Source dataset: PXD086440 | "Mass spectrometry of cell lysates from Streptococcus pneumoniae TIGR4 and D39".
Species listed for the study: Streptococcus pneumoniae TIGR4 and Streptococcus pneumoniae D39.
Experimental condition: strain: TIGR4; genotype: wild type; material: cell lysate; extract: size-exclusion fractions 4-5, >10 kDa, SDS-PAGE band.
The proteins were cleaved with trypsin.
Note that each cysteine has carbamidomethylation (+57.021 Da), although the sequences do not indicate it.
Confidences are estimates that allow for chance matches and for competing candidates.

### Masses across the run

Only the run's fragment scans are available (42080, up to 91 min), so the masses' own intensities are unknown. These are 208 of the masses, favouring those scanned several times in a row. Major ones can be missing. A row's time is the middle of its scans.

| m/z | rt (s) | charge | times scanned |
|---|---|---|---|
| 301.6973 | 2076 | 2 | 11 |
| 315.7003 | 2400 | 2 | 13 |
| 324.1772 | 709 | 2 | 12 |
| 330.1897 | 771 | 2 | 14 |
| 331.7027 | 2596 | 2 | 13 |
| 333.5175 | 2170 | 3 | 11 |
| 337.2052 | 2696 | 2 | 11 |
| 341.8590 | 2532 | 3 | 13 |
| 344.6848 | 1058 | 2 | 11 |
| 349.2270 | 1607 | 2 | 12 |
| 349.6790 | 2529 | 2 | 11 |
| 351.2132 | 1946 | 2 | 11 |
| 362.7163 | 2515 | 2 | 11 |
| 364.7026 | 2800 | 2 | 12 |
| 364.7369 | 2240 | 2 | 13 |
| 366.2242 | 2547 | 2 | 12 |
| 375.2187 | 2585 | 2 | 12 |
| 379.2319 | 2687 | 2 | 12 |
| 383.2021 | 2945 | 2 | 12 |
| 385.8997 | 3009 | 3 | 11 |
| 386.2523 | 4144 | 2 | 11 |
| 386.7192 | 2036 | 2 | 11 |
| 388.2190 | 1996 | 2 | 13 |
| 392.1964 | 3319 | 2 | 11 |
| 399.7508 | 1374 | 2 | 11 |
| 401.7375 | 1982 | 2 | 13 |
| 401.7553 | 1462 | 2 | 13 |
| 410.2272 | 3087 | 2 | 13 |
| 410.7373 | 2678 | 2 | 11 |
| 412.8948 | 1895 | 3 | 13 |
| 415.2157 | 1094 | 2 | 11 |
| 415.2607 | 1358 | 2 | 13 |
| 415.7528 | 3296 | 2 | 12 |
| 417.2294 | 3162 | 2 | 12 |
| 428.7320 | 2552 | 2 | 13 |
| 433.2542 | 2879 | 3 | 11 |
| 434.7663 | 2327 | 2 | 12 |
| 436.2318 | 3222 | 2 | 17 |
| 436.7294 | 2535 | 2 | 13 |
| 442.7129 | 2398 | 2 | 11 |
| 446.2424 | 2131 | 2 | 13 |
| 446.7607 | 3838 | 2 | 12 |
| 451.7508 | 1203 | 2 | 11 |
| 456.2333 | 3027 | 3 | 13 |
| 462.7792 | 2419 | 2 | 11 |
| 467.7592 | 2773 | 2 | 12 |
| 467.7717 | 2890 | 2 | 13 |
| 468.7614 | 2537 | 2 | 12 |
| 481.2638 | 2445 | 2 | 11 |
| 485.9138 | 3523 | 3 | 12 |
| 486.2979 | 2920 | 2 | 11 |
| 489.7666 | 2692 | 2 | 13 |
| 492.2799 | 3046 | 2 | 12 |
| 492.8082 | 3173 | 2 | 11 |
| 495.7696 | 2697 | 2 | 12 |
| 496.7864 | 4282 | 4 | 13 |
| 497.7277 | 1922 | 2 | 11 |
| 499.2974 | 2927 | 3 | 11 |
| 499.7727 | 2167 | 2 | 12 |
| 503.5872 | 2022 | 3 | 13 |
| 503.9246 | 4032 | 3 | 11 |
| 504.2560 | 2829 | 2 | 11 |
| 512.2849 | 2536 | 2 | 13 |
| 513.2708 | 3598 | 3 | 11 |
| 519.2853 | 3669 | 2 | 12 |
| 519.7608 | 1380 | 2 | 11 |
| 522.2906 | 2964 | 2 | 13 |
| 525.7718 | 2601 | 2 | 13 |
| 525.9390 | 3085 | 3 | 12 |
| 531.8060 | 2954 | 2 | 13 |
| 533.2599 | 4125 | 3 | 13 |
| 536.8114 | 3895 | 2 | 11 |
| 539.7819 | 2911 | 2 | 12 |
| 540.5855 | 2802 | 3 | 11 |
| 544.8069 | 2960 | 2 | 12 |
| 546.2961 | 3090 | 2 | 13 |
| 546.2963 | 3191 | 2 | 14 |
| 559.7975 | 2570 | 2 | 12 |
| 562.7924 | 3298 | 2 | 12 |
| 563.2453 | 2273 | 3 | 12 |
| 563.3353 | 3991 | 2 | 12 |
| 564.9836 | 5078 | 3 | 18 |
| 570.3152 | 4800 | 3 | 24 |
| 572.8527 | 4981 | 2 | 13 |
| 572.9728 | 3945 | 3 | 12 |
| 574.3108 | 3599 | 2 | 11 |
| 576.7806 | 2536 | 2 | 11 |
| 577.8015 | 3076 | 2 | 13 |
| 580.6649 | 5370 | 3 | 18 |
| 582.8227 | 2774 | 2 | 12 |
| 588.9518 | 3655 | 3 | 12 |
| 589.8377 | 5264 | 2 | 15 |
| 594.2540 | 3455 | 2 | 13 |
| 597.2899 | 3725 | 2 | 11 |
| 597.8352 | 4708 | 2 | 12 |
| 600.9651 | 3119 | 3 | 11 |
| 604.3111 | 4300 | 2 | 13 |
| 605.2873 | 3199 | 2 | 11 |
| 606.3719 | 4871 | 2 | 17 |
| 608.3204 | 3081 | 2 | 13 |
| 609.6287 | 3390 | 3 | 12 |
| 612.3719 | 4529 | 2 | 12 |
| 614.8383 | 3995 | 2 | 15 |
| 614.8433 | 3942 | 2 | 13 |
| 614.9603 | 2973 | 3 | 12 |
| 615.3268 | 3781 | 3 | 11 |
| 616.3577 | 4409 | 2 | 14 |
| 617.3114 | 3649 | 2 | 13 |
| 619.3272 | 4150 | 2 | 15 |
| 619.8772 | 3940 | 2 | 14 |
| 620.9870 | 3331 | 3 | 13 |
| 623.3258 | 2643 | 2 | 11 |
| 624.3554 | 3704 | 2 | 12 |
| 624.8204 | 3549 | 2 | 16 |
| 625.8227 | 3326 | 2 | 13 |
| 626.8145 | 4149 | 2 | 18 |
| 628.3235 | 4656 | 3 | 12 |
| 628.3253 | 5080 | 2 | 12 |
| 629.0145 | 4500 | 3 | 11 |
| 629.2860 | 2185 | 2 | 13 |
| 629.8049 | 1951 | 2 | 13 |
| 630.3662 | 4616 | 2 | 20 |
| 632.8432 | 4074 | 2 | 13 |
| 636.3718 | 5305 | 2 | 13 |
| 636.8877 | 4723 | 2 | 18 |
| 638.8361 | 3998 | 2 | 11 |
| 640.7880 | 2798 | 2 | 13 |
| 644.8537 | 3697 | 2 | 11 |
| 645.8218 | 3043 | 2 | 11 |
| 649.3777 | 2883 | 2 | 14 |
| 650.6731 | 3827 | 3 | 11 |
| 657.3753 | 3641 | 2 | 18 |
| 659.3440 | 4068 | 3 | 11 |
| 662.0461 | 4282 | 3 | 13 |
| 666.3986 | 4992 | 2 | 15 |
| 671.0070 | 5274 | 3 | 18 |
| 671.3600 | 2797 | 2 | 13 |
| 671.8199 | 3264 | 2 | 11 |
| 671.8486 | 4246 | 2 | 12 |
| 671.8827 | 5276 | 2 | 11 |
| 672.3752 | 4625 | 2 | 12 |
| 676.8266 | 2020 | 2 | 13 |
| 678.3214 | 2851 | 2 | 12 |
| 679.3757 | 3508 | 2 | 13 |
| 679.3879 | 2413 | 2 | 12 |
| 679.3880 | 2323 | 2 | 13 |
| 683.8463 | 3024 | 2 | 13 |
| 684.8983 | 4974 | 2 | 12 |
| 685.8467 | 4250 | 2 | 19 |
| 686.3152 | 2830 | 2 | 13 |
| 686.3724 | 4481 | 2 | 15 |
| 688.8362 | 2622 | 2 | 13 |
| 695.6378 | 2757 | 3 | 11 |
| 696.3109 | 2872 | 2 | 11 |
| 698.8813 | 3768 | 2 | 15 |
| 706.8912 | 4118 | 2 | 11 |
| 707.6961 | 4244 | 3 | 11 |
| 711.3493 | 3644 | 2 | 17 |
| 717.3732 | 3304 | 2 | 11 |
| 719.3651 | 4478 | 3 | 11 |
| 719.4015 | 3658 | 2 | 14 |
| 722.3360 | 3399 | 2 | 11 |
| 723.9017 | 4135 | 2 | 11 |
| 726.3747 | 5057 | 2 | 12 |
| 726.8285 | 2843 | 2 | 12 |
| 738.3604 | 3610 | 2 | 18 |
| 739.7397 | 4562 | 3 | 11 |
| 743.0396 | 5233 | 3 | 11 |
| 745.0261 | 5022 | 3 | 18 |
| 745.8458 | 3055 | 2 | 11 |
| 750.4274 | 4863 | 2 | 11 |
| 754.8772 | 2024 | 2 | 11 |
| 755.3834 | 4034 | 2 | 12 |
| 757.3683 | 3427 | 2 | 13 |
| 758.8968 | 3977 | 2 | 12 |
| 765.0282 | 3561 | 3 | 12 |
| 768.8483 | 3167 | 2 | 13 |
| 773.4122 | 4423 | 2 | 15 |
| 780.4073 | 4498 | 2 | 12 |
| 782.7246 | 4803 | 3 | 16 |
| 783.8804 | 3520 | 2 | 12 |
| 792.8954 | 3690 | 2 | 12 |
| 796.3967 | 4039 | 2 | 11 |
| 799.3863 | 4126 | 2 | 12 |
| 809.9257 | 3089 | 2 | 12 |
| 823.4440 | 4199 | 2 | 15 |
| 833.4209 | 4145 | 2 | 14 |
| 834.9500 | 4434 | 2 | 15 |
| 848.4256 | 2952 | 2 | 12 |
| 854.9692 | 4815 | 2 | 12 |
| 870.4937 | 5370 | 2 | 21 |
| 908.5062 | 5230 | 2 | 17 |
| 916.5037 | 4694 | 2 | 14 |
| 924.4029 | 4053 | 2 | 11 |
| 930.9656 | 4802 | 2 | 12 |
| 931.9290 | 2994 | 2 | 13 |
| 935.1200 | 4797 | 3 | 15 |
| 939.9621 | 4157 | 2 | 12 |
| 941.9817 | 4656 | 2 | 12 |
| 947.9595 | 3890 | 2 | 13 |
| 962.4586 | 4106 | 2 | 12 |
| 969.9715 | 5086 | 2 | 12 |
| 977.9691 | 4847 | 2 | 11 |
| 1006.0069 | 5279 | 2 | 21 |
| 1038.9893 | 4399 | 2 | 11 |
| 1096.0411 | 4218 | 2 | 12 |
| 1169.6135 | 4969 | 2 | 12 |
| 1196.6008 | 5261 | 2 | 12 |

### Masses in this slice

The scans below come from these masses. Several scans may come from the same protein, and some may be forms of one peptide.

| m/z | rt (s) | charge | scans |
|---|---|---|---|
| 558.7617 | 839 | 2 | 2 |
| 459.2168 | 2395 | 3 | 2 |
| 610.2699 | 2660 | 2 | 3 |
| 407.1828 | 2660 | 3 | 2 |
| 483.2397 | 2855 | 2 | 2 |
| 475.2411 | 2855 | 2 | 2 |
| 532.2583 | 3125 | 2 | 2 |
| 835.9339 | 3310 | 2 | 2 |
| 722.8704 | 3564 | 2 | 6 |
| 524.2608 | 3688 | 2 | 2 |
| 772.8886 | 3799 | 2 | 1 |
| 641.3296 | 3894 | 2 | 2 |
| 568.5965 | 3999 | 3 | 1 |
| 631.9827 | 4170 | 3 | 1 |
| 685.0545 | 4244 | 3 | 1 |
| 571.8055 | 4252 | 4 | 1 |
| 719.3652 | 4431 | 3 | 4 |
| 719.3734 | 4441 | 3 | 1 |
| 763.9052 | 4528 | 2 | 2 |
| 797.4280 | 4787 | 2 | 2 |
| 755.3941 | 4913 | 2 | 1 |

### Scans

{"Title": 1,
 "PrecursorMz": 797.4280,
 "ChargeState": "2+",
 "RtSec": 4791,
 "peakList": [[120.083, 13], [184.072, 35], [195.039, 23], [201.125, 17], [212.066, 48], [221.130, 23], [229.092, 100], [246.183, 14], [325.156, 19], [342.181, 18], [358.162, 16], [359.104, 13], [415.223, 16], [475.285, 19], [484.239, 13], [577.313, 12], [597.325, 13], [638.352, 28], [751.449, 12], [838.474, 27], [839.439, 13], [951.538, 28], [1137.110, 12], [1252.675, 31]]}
Ranking:
  NNISDVLSIYTQVK (secure)
Source protein: a variant or close relative of Probable tRNA sulfurtransferase (thiI, Q04L36)
Identified fragments:
| m/z | ion |
|---|---|
| 229.092 | b2 |
| 212.066 | b2-NH3 |
| 1252.675 | y11 |
| 638.352 | y5 |
| 951.538 | y8 |
| 838.474 | y7 |
| 475.285 | y4 |
| 325.156 | b3-NH3 |
| 342.181 | b3 |
| 201.125 | internal-IS |
| 415.223 | internal-ISDV |
| 246.183 | y2 |
| 751.449 | y6 |

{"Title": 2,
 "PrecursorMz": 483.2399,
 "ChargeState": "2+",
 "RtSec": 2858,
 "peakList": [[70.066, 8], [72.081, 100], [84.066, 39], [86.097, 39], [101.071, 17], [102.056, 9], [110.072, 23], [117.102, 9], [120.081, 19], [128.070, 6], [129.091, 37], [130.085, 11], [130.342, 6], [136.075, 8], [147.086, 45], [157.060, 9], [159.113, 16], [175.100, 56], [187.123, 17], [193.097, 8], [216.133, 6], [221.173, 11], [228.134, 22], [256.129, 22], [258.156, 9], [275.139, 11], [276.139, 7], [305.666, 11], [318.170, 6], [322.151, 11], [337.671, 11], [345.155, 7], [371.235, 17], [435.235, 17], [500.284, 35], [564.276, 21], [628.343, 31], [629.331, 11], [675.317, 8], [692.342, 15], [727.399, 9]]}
Ranking:
  SSVQEIM[Oxidation]R (secure)
Source protein: Probable tRNA sulfurtransferase (thiI, Q04L36)
Identified fragments:
| m/z | ion |
|---|---|
| 72.081 | imm(V) |
| 86.097 | imm(L/I) |
| 500.284 | y4-CH4SO |
| 628.343 | y5-CH4SO |
| 256.129 | b3-H2O |
| 564.276 | y4 |
| 101.071 | imm(Q) |
| 435.235 | y3 |
| 692.342 | y5 |
| 337.671 | y5-H2O++ |
| 322.151 | y2 |
| 102.056 | imm(E) |
| 157.060 | b2-H2O |
| 258.156 | y2-CH4SO |
| 675.317 | y5-NH3 |

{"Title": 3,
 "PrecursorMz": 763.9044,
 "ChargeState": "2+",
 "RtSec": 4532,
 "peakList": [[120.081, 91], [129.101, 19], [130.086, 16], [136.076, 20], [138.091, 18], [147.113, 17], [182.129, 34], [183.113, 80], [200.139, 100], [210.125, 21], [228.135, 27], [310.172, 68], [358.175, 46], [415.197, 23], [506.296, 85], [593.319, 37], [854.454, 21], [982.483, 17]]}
Ranking:
  QVFGIQNFSPVYK (secure)
Source protein: Probable tRNA sulfurtransferase (thiI, Q04L36)
Identified fragments:
| m/z | ion |
|---|---|
| 200.139 | a2 |
| 120.081 | imm(F) |
| 506.296 | y4 |
| 310.172 | y2 |
| 358.175 | b3-NH3 |
| 593.319 | y5 |
| 228.135 | b2 |
| 415.197 | b4-NH3 |
| 210.125 | b2-H2O |
| 854.454 | y7 |
| 136.076 | imm(Y) |
| 129.101 | y1-H2O |
| 147.113 | y1 |
| 982.483 | y8 |
| 130.086 | y1-NH3 |

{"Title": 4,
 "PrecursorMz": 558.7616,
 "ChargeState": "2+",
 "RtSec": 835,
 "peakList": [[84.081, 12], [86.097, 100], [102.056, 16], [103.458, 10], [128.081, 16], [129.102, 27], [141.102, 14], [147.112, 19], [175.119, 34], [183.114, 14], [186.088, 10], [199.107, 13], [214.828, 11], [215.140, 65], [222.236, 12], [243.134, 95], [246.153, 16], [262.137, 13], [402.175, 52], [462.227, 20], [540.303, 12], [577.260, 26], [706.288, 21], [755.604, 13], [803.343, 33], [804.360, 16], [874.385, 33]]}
Ranking:
  IEAPEDSEAR (secure)
Source protein: Conserved domain protein (SP_0097, A0A0H2UMX9)
Identified fragments:
| m/z | ion |
|---|---|
| 86.097 | imm(L/I) |
| 243.134 | b2 |
| 215.140 | a2 |
| 402.175 | y7++ |
| 175.119 | y1 |
| 803.343 | y7 |
| 874.385 | y8 |
| 577.260 | y5 |
| 706.288 | y6 |
| 462.227 | y4 |
| 246.153 | y2 |

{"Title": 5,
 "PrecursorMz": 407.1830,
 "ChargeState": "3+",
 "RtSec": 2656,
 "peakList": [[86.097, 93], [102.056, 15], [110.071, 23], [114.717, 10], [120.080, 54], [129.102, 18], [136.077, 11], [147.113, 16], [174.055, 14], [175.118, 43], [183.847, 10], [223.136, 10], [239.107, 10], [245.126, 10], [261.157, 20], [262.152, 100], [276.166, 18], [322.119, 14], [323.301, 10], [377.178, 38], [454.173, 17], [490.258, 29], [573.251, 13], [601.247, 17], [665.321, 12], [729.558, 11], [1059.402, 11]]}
Ranking:
  SDHNFELDSR (secure)
Source protein: Probable tRNA sulfurtransferase (thiI, Q04L36)
Identified fragments:
| m/z | ion |
|---|---|
| 262.152 | y2 |
| 86.097 | imm(L/I) |
| 120.080 | imm(F) |
| 175.118 | y1 |
| 377.178 | y3 |
| 490.258 | y4 |
| 110.071 | imm(H) |
| 454.173 | b4 |
| 601.247 | b5 |
| 102.056 | imm(E) |
| 322.119 | b3-H2O |
| 245.126 | y2-NH3 |

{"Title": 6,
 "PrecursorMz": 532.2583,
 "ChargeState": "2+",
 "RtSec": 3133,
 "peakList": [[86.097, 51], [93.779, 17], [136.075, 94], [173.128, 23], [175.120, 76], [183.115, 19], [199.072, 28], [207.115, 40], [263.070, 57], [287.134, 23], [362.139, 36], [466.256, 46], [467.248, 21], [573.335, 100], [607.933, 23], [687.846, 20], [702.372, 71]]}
Ranking:
  M[Oxidation]DVEGLVER (secure)
Source protein: Probable tRNA sulfurtransferase (thiI, Q04L36)
Identified fragments:
| m/z | ion |
|---|---|
| 573.335 | y5 |
| 175.120 | y1 |
| 702.372 | y6 |
| 263.070 | b2 |
| 86.097 | imm(L/I) |
| 362.139 | b3 |
| 199.072 | b2-CH4SO |
| 287.134 | y2-NH3 |

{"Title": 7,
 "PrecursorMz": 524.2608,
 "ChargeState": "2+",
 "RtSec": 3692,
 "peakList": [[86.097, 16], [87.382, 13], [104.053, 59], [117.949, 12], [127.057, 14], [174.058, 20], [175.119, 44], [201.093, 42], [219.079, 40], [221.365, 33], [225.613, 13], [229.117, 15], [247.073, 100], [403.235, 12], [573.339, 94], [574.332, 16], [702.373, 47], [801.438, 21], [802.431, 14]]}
Relative to scan 6, this peptide measures about 15.99 Da lighter. Shared peaks include scan 6's y1, y5 and y6. Moved by the same mass: that scan's b2 to 247.073.
Ranking:
  MDVEGLVER (secure)
Source protein: Probable tRNA sulfurtransferase (thiI, Q04L36)
Identified fragments:
| m/z | ion |
|---|---|
| 247.073 | b2 |
| 573.339 | y5 |
| 104.053 | imm(M) |
| 702.373 | y6 |
| 175.119 | y1 |
| 219.079 | a2 |
| 801.438 | y7 |
| 86.097 | imm(L/I) |
| 229.117 | internal-VE |
| 403.235 | y3 |

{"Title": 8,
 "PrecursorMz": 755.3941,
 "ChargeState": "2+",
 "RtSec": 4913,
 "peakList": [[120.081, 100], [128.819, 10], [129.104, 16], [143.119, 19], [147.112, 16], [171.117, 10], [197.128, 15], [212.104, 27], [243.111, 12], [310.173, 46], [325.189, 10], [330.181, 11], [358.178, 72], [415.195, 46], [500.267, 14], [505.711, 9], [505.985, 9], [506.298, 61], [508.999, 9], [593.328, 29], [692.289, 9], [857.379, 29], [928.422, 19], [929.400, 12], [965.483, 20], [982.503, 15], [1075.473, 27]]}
Relative to scan 3, the neutral mass is about 17.02 Da lighter. The peaks in common include scan 3's y1, y2, y4, y5 and y8.
Ranking:
  [Gln->pyro-Glu]-QVFGIQNFSPVYK (secure)
Source protein: Probable tRNA sulfurtransferase (thiI, Q04L36)
Identified fragments:
| m/z | ion |
|---|---|
| 120.081 | imm(F) |
| 358.178 | b3 |
| 506.298 | y4 |
| 310.173 | y2 |
| 415.195 | b4 |
| 593.328 | y5 |
| 965.483 | y8-NH3 |
| 129.104 | y1-H2O |
| 147.112 | y1 |
| 197.128 | internal-PV |
| 982.503 | y8 |
| 330.181 | a3 |

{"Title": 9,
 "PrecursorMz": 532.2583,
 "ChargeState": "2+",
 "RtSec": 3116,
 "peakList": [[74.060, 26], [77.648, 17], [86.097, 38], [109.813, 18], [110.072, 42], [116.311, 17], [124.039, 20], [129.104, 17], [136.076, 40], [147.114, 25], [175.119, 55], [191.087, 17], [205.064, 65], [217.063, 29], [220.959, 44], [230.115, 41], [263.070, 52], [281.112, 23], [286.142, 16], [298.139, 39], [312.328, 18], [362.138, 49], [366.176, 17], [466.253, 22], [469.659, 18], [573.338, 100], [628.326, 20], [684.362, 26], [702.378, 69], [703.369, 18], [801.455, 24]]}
Same precursor as scan 6 and at about the same time. The peaks in common include scan 6's b2, b3, y1, y5 and y6.
Ranking:
  M[Oxidation]DVEGLVER (secure)
Source protein: Probable tRNA sulfurtransferase (thiI, Q04L36)
Identified fragments:
| m/z | ion |
|---|---|
| 573.338 | y5 |
| 702.378 | y6 |
| 175.119 | y1 |
| 263.070 | b2 |
| 362.138 | b3 |
| 298.139 | b3-CH4SO |
| 86.097 | imm(L/I) |
| 684.362 | y6-H2O |
| 801.455 | y7 |
| 286.142 | internal-VEG |

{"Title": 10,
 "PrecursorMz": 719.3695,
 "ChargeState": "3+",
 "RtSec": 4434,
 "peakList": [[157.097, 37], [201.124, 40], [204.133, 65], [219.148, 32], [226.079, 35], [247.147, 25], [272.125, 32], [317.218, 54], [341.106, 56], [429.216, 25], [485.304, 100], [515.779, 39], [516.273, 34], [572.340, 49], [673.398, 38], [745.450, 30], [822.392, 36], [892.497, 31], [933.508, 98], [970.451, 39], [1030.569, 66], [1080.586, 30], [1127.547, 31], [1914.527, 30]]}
Ranking:
  GVDIEAVHFASPPYTSPGALK (probable)
Source protein: Probable tRNA sulfurtransferase (thiI, Q04L36)
Identified fragments:
| m/z | ion |
|---|---|
| 485.304 | y5 |
| 933.508 | y9 |
| 1030.569 | y10 |
| 572.340 | y6 |
| 515.779 | y10++ |
| 673.398 | y7 |
| 157.097 | b2 |
| 272.125 | b3 |

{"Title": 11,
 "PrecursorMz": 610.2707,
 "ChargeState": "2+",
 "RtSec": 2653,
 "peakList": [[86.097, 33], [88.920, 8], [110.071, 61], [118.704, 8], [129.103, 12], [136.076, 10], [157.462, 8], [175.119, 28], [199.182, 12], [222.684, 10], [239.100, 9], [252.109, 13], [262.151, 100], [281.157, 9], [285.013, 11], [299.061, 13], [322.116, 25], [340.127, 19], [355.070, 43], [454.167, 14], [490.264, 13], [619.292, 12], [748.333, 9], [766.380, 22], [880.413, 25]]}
The same neutral mass as scan 5, in a different charge state and at about the same time. The peaks in common include that scan's b4, y1, y2 and y4.
Ranking:
  SDHNFELDSR (secure)
Source protein: Probable tRNA sulfurtransferase (thiI, Q04L36)
Identified fragments:
| m/z | ion |
|---|---|
| 262.151 | y2 |
| 110.071 | imm(H) |
| 86.097 | imm(L/I) |
| 175.119 | y1 |
| 322.116 | b3-H2O |
| 880.413 | y7 |
| 766.380 | y6 |
| 340.127 | b3 |
| 454.167 | b4 |
| 490.264 | y4 |
| 252.109 | internal-HN |

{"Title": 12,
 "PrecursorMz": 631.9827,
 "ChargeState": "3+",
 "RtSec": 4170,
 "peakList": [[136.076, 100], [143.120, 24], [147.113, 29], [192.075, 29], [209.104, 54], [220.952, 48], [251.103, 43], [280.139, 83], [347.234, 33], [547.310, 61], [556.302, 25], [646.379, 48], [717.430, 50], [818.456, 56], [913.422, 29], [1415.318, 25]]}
Ranking:
  AHAYLNGADYTAVAESLK (probable)
Source protein: Probable tRNA sulfurtransferase (thiI, Q04L36)
Identified fragments:
| m/z | ion |
|---|---|
| 136.076 | imm(Y) |
| 280.139 | b3 |
| 547.310 | y5 |
| 818.456 | y8 |
| 209.104 | b2 |
| 646.379 | y6 |
| 347.234 | y3 |
| 913.422 | b9 |
| 147.113 | y1 |

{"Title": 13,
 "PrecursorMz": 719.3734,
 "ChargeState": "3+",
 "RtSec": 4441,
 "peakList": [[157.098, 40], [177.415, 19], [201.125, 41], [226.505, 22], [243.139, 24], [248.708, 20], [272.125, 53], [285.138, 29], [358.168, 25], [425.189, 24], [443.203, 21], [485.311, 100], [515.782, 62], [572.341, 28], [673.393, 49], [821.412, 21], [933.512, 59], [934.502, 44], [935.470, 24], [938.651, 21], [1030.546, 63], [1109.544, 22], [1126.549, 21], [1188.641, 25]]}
Same precursor as scan 10 and at about the same time. Shared peaks include that scan's b2, b3, y5, y6, y7, y9, y10 and y10++.
Ranking:
  GVDIEAVHFASPPYTSPGALK (probable)
Source protein: Probable tRNA sulfurtransferase (thiI, Q04L36)
Identified fragments:
| m/z | ion |
|---|---|
| 485.311 | y5 |
| 1030.546 | y10 |
| 515.782 | y10++ |
| 933.512 | y9 |
| 272.125 | b3 |
| 673.393 | y7 |
| 157.098 | b2 |
| 572.341 | y6 |
| 1188.641 | y12 |
| 821.412 | b8 |
| 1126.549 | b11 |
| 443.203 | internal-HFAS |

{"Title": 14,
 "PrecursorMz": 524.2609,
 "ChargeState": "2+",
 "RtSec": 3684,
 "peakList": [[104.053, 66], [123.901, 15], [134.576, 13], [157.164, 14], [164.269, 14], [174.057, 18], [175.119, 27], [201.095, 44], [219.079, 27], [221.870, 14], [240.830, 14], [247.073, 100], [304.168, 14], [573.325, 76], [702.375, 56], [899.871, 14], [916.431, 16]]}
The same precursor as scan 7 and at about the same time. Shared peaks include scan 7's b2, y1, y5 and y6.
Ranking:
  MDVEGLVER (secure)
Source protein: Probable tRNA sulfurtransferase (thiI, Q04L36)
Identified fragments:
| m/z | ion |
|---|---|
| 247.073 | b2 |
| 573.325 | y5 |
| 104.053 | imm(M) |
| 702.375 | y6 |
| 175.119 | y1 |
| 219.079 | a2 |

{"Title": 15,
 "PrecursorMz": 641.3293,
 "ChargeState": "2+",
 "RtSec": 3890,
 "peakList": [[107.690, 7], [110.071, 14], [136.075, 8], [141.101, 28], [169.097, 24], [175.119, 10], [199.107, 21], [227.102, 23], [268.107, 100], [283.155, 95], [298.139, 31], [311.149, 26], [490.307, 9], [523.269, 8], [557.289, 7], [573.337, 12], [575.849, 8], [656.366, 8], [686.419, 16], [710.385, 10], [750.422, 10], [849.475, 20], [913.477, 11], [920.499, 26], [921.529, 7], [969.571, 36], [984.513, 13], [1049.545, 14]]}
Ranking:
  APEAYLM[Oxidation]TLTR (secure)
Source protein: Probable tRNA sulfurtransferase (thiI, Q04L36)
Identified fragments:
| m/z | ion |
|---|---|
| 298.139 | b3 |
| 141.101 | a2 |
| 169.097 | b2 |
| 686.419 | y6-CH4SO |
| 984.513 | y8 |
| 573.337 | y5-CH4SO |
| 913.477 | y7 |
| 750.422 | y6 |
| 175.119 | y1 |
| 490.307 | y4 |
| 136.075 | imm(Y) |
| 557.289 | y9++ |

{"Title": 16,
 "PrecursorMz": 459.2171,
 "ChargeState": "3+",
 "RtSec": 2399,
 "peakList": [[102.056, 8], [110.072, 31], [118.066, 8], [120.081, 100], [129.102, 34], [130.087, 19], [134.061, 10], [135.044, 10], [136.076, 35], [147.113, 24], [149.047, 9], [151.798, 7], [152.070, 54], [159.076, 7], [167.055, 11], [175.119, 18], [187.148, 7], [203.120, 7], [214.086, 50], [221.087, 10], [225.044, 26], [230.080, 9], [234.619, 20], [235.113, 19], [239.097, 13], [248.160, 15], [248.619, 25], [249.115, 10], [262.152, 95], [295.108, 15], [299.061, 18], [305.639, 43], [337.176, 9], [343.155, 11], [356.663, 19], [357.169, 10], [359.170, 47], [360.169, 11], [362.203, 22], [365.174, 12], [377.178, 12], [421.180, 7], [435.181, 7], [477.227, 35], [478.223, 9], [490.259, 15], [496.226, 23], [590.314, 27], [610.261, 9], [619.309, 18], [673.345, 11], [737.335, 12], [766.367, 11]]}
Against scan 5, the neutral mass is about 156.10 Da heavier. The peaks in common include that scan's y1, y2, y3 and y4. Shifted by that mass: scan 5's b4 to 610.261 (b5 here).
Ranking:
  RSDHNFELDSR (secure)
Source protein: Probable tRNA sulfurtransferase (thiI, Q04L36)
Identified fragments:
| m/z | ion |
|---|---|
| 120.081 | imm(F) |
| 262.152 | y2 |
| 359.170 | b3 |
| 305.639 | b5++ |
| 110.072 | imm(H) |
| 248.619 | b4++ |
| 496.226 | b4 |
| 175.119 | y1 |
| 619.309 | y5 |
| 490.259 | y4 |
| 377.178 | y3 |
| 766.367 | y6 |
| 478.223 | b4-H2O |
| 610.261 | b5 |
| 102.056 | imm(E) |
| 435.181 | b7-NH3++ |

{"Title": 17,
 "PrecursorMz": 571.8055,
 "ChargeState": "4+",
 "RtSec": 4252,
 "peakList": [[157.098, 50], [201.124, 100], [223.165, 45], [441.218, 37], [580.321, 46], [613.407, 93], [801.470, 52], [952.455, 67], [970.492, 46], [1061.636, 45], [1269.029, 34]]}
Compared with scan 13, this peptide measures about 128.09 Da heavier. Shared peaks include scan 13's b2. Shifted by that mass: scan 13's y5 to 613.407 (y6 here), y7 to 801.470 (y8 here).
Ranking:
  GVDIEAVHFASPPYTSPGALKK (uncertain)
Source protein: Probable tRNA sulfurtransferase (thiI, Q04L36), if the peptide is right
Identified fragments:
| m/z | ion |
|---|---|
| 613.407 | y6 |
| 801.470 | y8 |
| 157.098 | b2 |

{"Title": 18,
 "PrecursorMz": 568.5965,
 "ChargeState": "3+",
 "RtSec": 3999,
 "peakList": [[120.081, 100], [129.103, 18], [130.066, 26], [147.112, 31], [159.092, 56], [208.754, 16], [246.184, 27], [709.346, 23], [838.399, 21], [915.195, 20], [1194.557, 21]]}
Ranking:
  M[Oxidation]KQEWFESNDFVK (probable)
Source protein: Conserved domain protein (SP_0097, A0A0H2UMX9)
Identified fragments:
| m/z | ion |
|---|---|
| 120.081 | imm(F) |
| 159.092 | imm(W) |
| 147.112 | y1 |
| 246.184 | y2 |
| 709.346 | y6 |
| 838.399 | y7 |
| 129.103 | y1-H2O |

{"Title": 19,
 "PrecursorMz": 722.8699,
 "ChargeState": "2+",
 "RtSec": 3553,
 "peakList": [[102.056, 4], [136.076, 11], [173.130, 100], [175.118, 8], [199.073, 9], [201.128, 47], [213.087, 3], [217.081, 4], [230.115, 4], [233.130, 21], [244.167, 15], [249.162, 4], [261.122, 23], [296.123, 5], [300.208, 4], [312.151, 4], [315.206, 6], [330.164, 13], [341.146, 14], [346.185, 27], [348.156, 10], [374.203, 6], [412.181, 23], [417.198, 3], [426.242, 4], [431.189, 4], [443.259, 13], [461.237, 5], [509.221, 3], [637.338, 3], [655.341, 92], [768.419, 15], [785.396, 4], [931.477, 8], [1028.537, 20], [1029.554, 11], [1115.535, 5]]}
Ranking:
  SLESPYIPDQAPK (probable)
Source protein: Conserved domain protein (SP_0097, A0A0H2UMX9)
Identified fragments:
| m/z | ion |
|---|---|
| 173.130 | a2 |
| 655.341 | y6 |
| 261.122 | internal-PY |
| 412.181 | internal-PDQA |
| 1028.537 | y9 |
| 244.167 | y2 |
| 768.419 | y7 |
| 341.146 | internal-PDQ |
| 443.259 | y4 |
| 330.164 | b3 |
| 136.076 | imm(Y) |
| 348.156 | internal-SPY |
| 931.477 | y8 |
| 374.203 | internal-PYI |
| 315.206 | y3 |
| 461.237 | internal-SPYI |
| 217.081 | internal-ES |
| 426.242 | y4-NH3 |
| 102.056 | imm(E) |
| 312.151 | b3-H2O |
| 213.087 | internal-PD |
| 637.338 | y6-H2O |
| 417.198 | b4 |

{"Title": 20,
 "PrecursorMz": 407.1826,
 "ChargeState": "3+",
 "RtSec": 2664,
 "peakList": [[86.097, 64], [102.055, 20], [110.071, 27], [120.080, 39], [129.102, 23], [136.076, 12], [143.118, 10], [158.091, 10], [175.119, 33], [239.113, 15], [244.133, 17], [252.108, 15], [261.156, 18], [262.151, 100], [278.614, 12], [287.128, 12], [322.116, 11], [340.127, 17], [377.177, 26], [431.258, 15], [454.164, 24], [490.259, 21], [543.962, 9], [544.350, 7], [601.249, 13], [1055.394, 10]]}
Same neutral mass as scan 11, in a different charge state and at about the same time. Shared peaks include that scan's b3, b4, y1, y2 and y4.
Ranking:
  SDHNFELDSR (secure)
Source protein: Probable tRNA sulfurtransferase (thiI, Q04L36)
Identified fragments:
| m/z | ion |
|---|---|
| 262.151 | y2 |
| 86.097 | imm(L/I) |
| 120.080 | imm(F) |
| 175.119 | y1 |
| 110.071 | imm(H) |
| 377.177 | y3 |
| 454.164 | b4 |
| 490.259 | y4 |
| 102.055 | imm(E) |
| 340.127 | b3 |
| 252.108 | internal-HN |
| 322.116 | b3-H2O |
| 158.091 | y1-NH3 |

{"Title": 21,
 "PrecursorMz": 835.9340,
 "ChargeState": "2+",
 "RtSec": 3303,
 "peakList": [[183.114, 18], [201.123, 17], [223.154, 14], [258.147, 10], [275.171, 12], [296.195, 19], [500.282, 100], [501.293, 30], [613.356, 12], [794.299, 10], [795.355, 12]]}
Ranking:
  VTIAEESQEALPQQK (probable)
Source protein: Conserved domain protein (SP_0097, A0A0H2UMX9)
Identified fragments:
| m/z | ion |
|---|---|
| 500.282 | y4 |
| 296.195 | b3-H2O |
| 183.114 | b2-H2O |
| 201.123 | b2 |
| 613.356 | y5 |
| 275.171 | y2 |
| 258.147 | y2-NH3 |

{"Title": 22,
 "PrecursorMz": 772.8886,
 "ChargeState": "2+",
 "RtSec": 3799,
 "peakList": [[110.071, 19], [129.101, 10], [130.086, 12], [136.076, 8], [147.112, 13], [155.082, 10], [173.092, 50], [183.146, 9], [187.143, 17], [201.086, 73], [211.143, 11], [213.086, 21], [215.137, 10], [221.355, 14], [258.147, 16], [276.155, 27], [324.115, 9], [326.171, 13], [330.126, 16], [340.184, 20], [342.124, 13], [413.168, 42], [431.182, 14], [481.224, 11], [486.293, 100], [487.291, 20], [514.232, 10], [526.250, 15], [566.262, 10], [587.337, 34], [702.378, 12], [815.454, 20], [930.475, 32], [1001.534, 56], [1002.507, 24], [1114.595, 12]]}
Ranking:
  AEETIADLDTPIEK (secure)
Source protein: Conserved domain protein (SP_0097, A0A0H2UMX9)
Identified fragments:
| m/z | ion |
|---|---|
| 486.293 | y4 |
| 201.086 | b2 |
| 1001.534 | y9 |
| 173.092 | a2 |
| 413.168 | b4-H2O |
| 587.337 | y5 |
| 930.475 | y8 |
| 276.155 | y2 |
| 340.184 | internal-PIE |
| 815.454 | y7 |
| 187.143 | internal-TI-CO |
| 258.147 | y2-H2O |
| 330.126 | b3 |
| 526.250 | b5-H2O |
| 431.182 | b4 |
| 147.112 | y1 |
| 1114.595 | y10 |
| 702.378 | y6 |
| 130.086 | y1-NH3 |
| 211.143 | internal-PI |
| 215.137 | internal-TI |
| 129.101 | y1-H2O |

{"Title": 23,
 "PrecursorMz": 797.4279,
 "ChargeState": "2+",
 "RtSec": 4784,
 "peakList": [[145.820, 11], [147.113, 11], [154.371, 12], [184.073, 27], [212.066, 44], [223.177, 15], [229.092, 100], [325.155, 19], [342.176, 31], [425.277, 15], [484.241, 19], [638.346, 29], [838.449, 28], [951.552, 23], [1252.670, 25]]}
The same precursor as scan 1 and at about the same time. Shared peaks include scan 1's b2, b3, y5, y8 and y11.
Ranking:
  NNISDVLSIYTQVK (probable)
Source protein: a variant or close relative of Probable tRNA sulfurtransferase (thiI, Q04L36)
Identified fragments:
| m/z | ion |
|---|---|
| 229.092 | b2 |
| 212.066 | b2-NH3 |
| 342.176 | b3 |
| 638.346 | y5 |
| 1252.670 | y11 |
| 951.552 | y8 |
| 147.113 | y1 |

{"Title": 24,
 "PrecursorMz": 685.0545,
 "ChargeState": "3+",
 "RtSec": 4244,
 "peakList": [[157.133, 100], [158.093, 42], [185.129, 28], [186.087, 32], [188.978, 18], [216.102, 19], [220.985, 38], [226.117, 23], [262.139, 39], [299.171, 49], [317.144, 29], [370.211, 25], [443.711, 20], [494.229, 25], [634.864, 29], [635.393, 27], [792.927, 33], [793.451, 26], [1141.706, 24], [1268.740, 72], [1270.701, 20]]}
Ranking:
  AINAVTNTPIIRPVVTMDK (probable)
Source protein: Probable tRNA sulfurtransferase (thiI, Q04L36)
Identified fragments:
| m/z | ion |
|---|---|
| 157.133 | a2 |
| 1268.740 | y11 |
| 299.171 | b3 |
| 158.093 | internal-NA-CO |
| 262.139 | y2 |
| 792.927 | y14++ |
| 186.087 | internal-NA |
| 634.864 | y11++ |
| 317.144 | internal-TNT |
| 185.129 | b2 |
| 494.229 | y4 |
| 370.211 | b4 |

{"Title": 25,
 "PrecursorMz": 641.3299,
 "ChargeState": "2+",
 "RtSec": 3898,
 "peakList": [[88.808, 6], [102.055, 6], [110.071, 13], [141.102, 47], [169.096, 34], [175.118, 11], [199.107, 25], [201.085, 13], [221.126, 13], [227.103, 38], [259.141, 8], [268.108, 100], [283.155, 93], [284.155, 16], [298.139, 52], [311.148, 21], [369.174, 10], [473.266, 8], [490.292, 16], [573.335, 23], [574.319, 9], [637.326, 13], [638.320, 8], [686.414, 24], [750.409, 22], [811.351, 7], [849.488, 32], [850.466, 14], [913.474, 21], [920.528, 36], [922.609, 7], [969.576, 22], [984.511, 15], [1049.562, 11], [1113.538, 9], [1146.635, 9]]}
The same precursor as scan 15 and at about the same time. Shared peaks include that scan's b2, b3, y1, y6, y7 and y8.
Ranking:
  APEAYLM[Oxidation]TLTR (secure)
Source protein: Probable tRNA sulfurtransferase (thiI, Q04L36)
Identified fragments:
| m/z | ion |
|---|---|
| 298.139 | b3 |
| 141.102 | a2 |
| 169.096 | b2 |
| 686.414 | y6-CH4SO |
| 573.335 | y5-CH4SO |
| 750.409 | y6 |
| 913.474 | y7 |
| 490.292 | y4 |
| 984.511 | y8 |
| 637.326 | y5 |
| 175.118 | y1 |
| 369.174 | b4 |
| 1113.538 | y9 |
| 259.141 | y2-NH3 |
| 473.266 | y4-NH3 |
| 102.055 | imm(E) |

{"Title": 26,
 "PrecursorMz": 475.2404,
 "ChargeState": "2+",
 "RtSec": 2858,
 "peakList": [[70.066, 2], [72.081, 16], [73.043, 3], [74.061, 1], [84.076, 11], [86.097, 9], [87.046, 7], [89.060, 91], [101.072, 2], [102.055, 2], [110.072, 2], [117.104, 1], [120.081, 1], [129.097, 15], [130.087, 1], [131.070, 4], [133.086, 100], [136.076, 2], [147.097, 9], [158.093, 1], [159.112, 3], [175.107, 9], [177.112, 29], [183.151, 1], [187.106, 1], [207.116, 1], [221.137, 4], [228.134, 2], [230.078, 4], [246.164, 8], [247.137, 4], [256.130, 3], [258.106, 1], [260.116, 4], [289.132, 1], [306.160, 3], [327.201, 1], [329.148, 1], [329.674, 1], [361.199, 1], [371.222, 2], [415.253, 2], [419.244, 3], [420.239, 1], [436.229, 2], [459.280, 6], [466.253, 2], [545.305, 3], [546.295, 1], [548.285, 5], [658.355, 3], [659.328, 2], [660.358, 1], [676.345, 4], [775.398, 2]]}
Relative to scan 2, the neutral mass is about 16.00 Da lighter. Moved by the same mass: that scan's y2 to 306.160, y3 to 419.244, y4 to 548.285, y5 to 676.345.
Ranking:
  SSVQEIMR (probable)
Source protein: Probable tRNA sulfurtransferase (thiI, Q04L36)
Identified fragments:
| m/z | ion |
|---|---|
| 72.081 | imm(V) |
| 86.097 | imm(L/I) |
| 548.285 | y4 |
| 676.345 | y5 |
| 419.244 | y3 |
| 256.130 | b3-H2O |
| 306.160 | y2 |
| 102.055 | imm(E) |
| 101.072 | imm(Q) |
| 329.674 | y5-H2O++ |
| 158.093 | y1-NH3 |
| 289.132 | y2-NH3 |

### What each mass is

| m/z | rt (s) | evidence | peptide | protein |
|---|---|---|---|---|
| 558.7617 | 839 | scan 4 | IEAPEDSEAR | Conserved domain protein (A0A0H2UMX9) |
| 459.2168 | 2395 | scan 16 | RSDHNFELDSR | thiI |
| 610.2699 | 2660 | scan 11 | SDHNFELDSR | thiI |
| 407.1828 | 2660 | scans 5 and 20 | SDHNFELDSR | thiI |
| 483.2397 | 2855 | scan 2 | SSVQEIM[Oxidation]R | thiI |
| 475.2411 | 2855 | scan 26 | SSVQEIMR | thiI |
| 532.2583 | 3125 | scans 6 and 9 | M[Oxidation]DVEGLVER | thiI |
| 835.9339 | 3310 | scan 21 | VTIAEESQEALPQQK | Conserved domain protein (A0A0H2UMX9) |
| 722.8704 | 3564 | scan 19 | SLESPYIPDQAPK | Conserved domain protein (A0A0H2UMX9) |
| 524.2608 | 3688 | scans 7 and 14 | MDVEGLVER | thiI |
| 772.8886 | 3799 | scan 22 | AEETIADLDTPIEK | Conserved domain protein (A0A0H2UMX9) |
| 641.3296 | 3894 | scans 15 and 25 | APEAYLM[Oxidation]TLTR | thiI |
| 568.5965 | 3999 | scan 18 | M[Oxidation]KQEWFESNDFVK | Conserved domain protein (A0A0H2UMX9) |
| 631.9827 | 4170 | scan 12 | AHAYLNGADYTAVAESLK | thiI |
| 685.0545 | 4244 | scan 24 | AINAVTNTPIIRPVVTMDK | thiI |
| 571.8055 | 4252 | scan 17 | GVDIEAVHFASPPYTSPGALKK (uncertain) | thiI, if the peptide is right |
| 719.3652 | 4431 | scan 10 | GVDIEAVHFASPPYTSPGALK | thiI |
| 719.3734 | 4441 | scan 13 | GVDIEAVHFASPPYTSPGALK | thiI |
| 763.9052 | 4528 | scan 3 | QVFGIQNFSPVYK | thiI |
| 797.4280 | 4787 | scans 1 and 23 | NNISDVLSIYTQVK | a variant or close relative of thiI |
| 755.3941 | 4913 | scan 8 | [Gln->pyro-Glu]-QVFGIQNFSPVYK | thiI |

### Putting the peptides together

- Scans 1, 2, 3, 5, 6, 7, 8, 9, 10, 11, 12, 13, 14, 15, 16, 20, 23, 24, 25 and 26: 10 peptides of Probable tRNA sulfurtransferase (thiI, Q04L36) or of its close relatives. Scan 17 may belong here too.
- Scans 4, 18, 19, 21 and 22: 5 peptides of Conserved domain protein (SP_0097, A0A0H2UMX9). These scans cover residues 1-13, 31-44, 67-76, 101-115 and 127-139 of its 354 residues.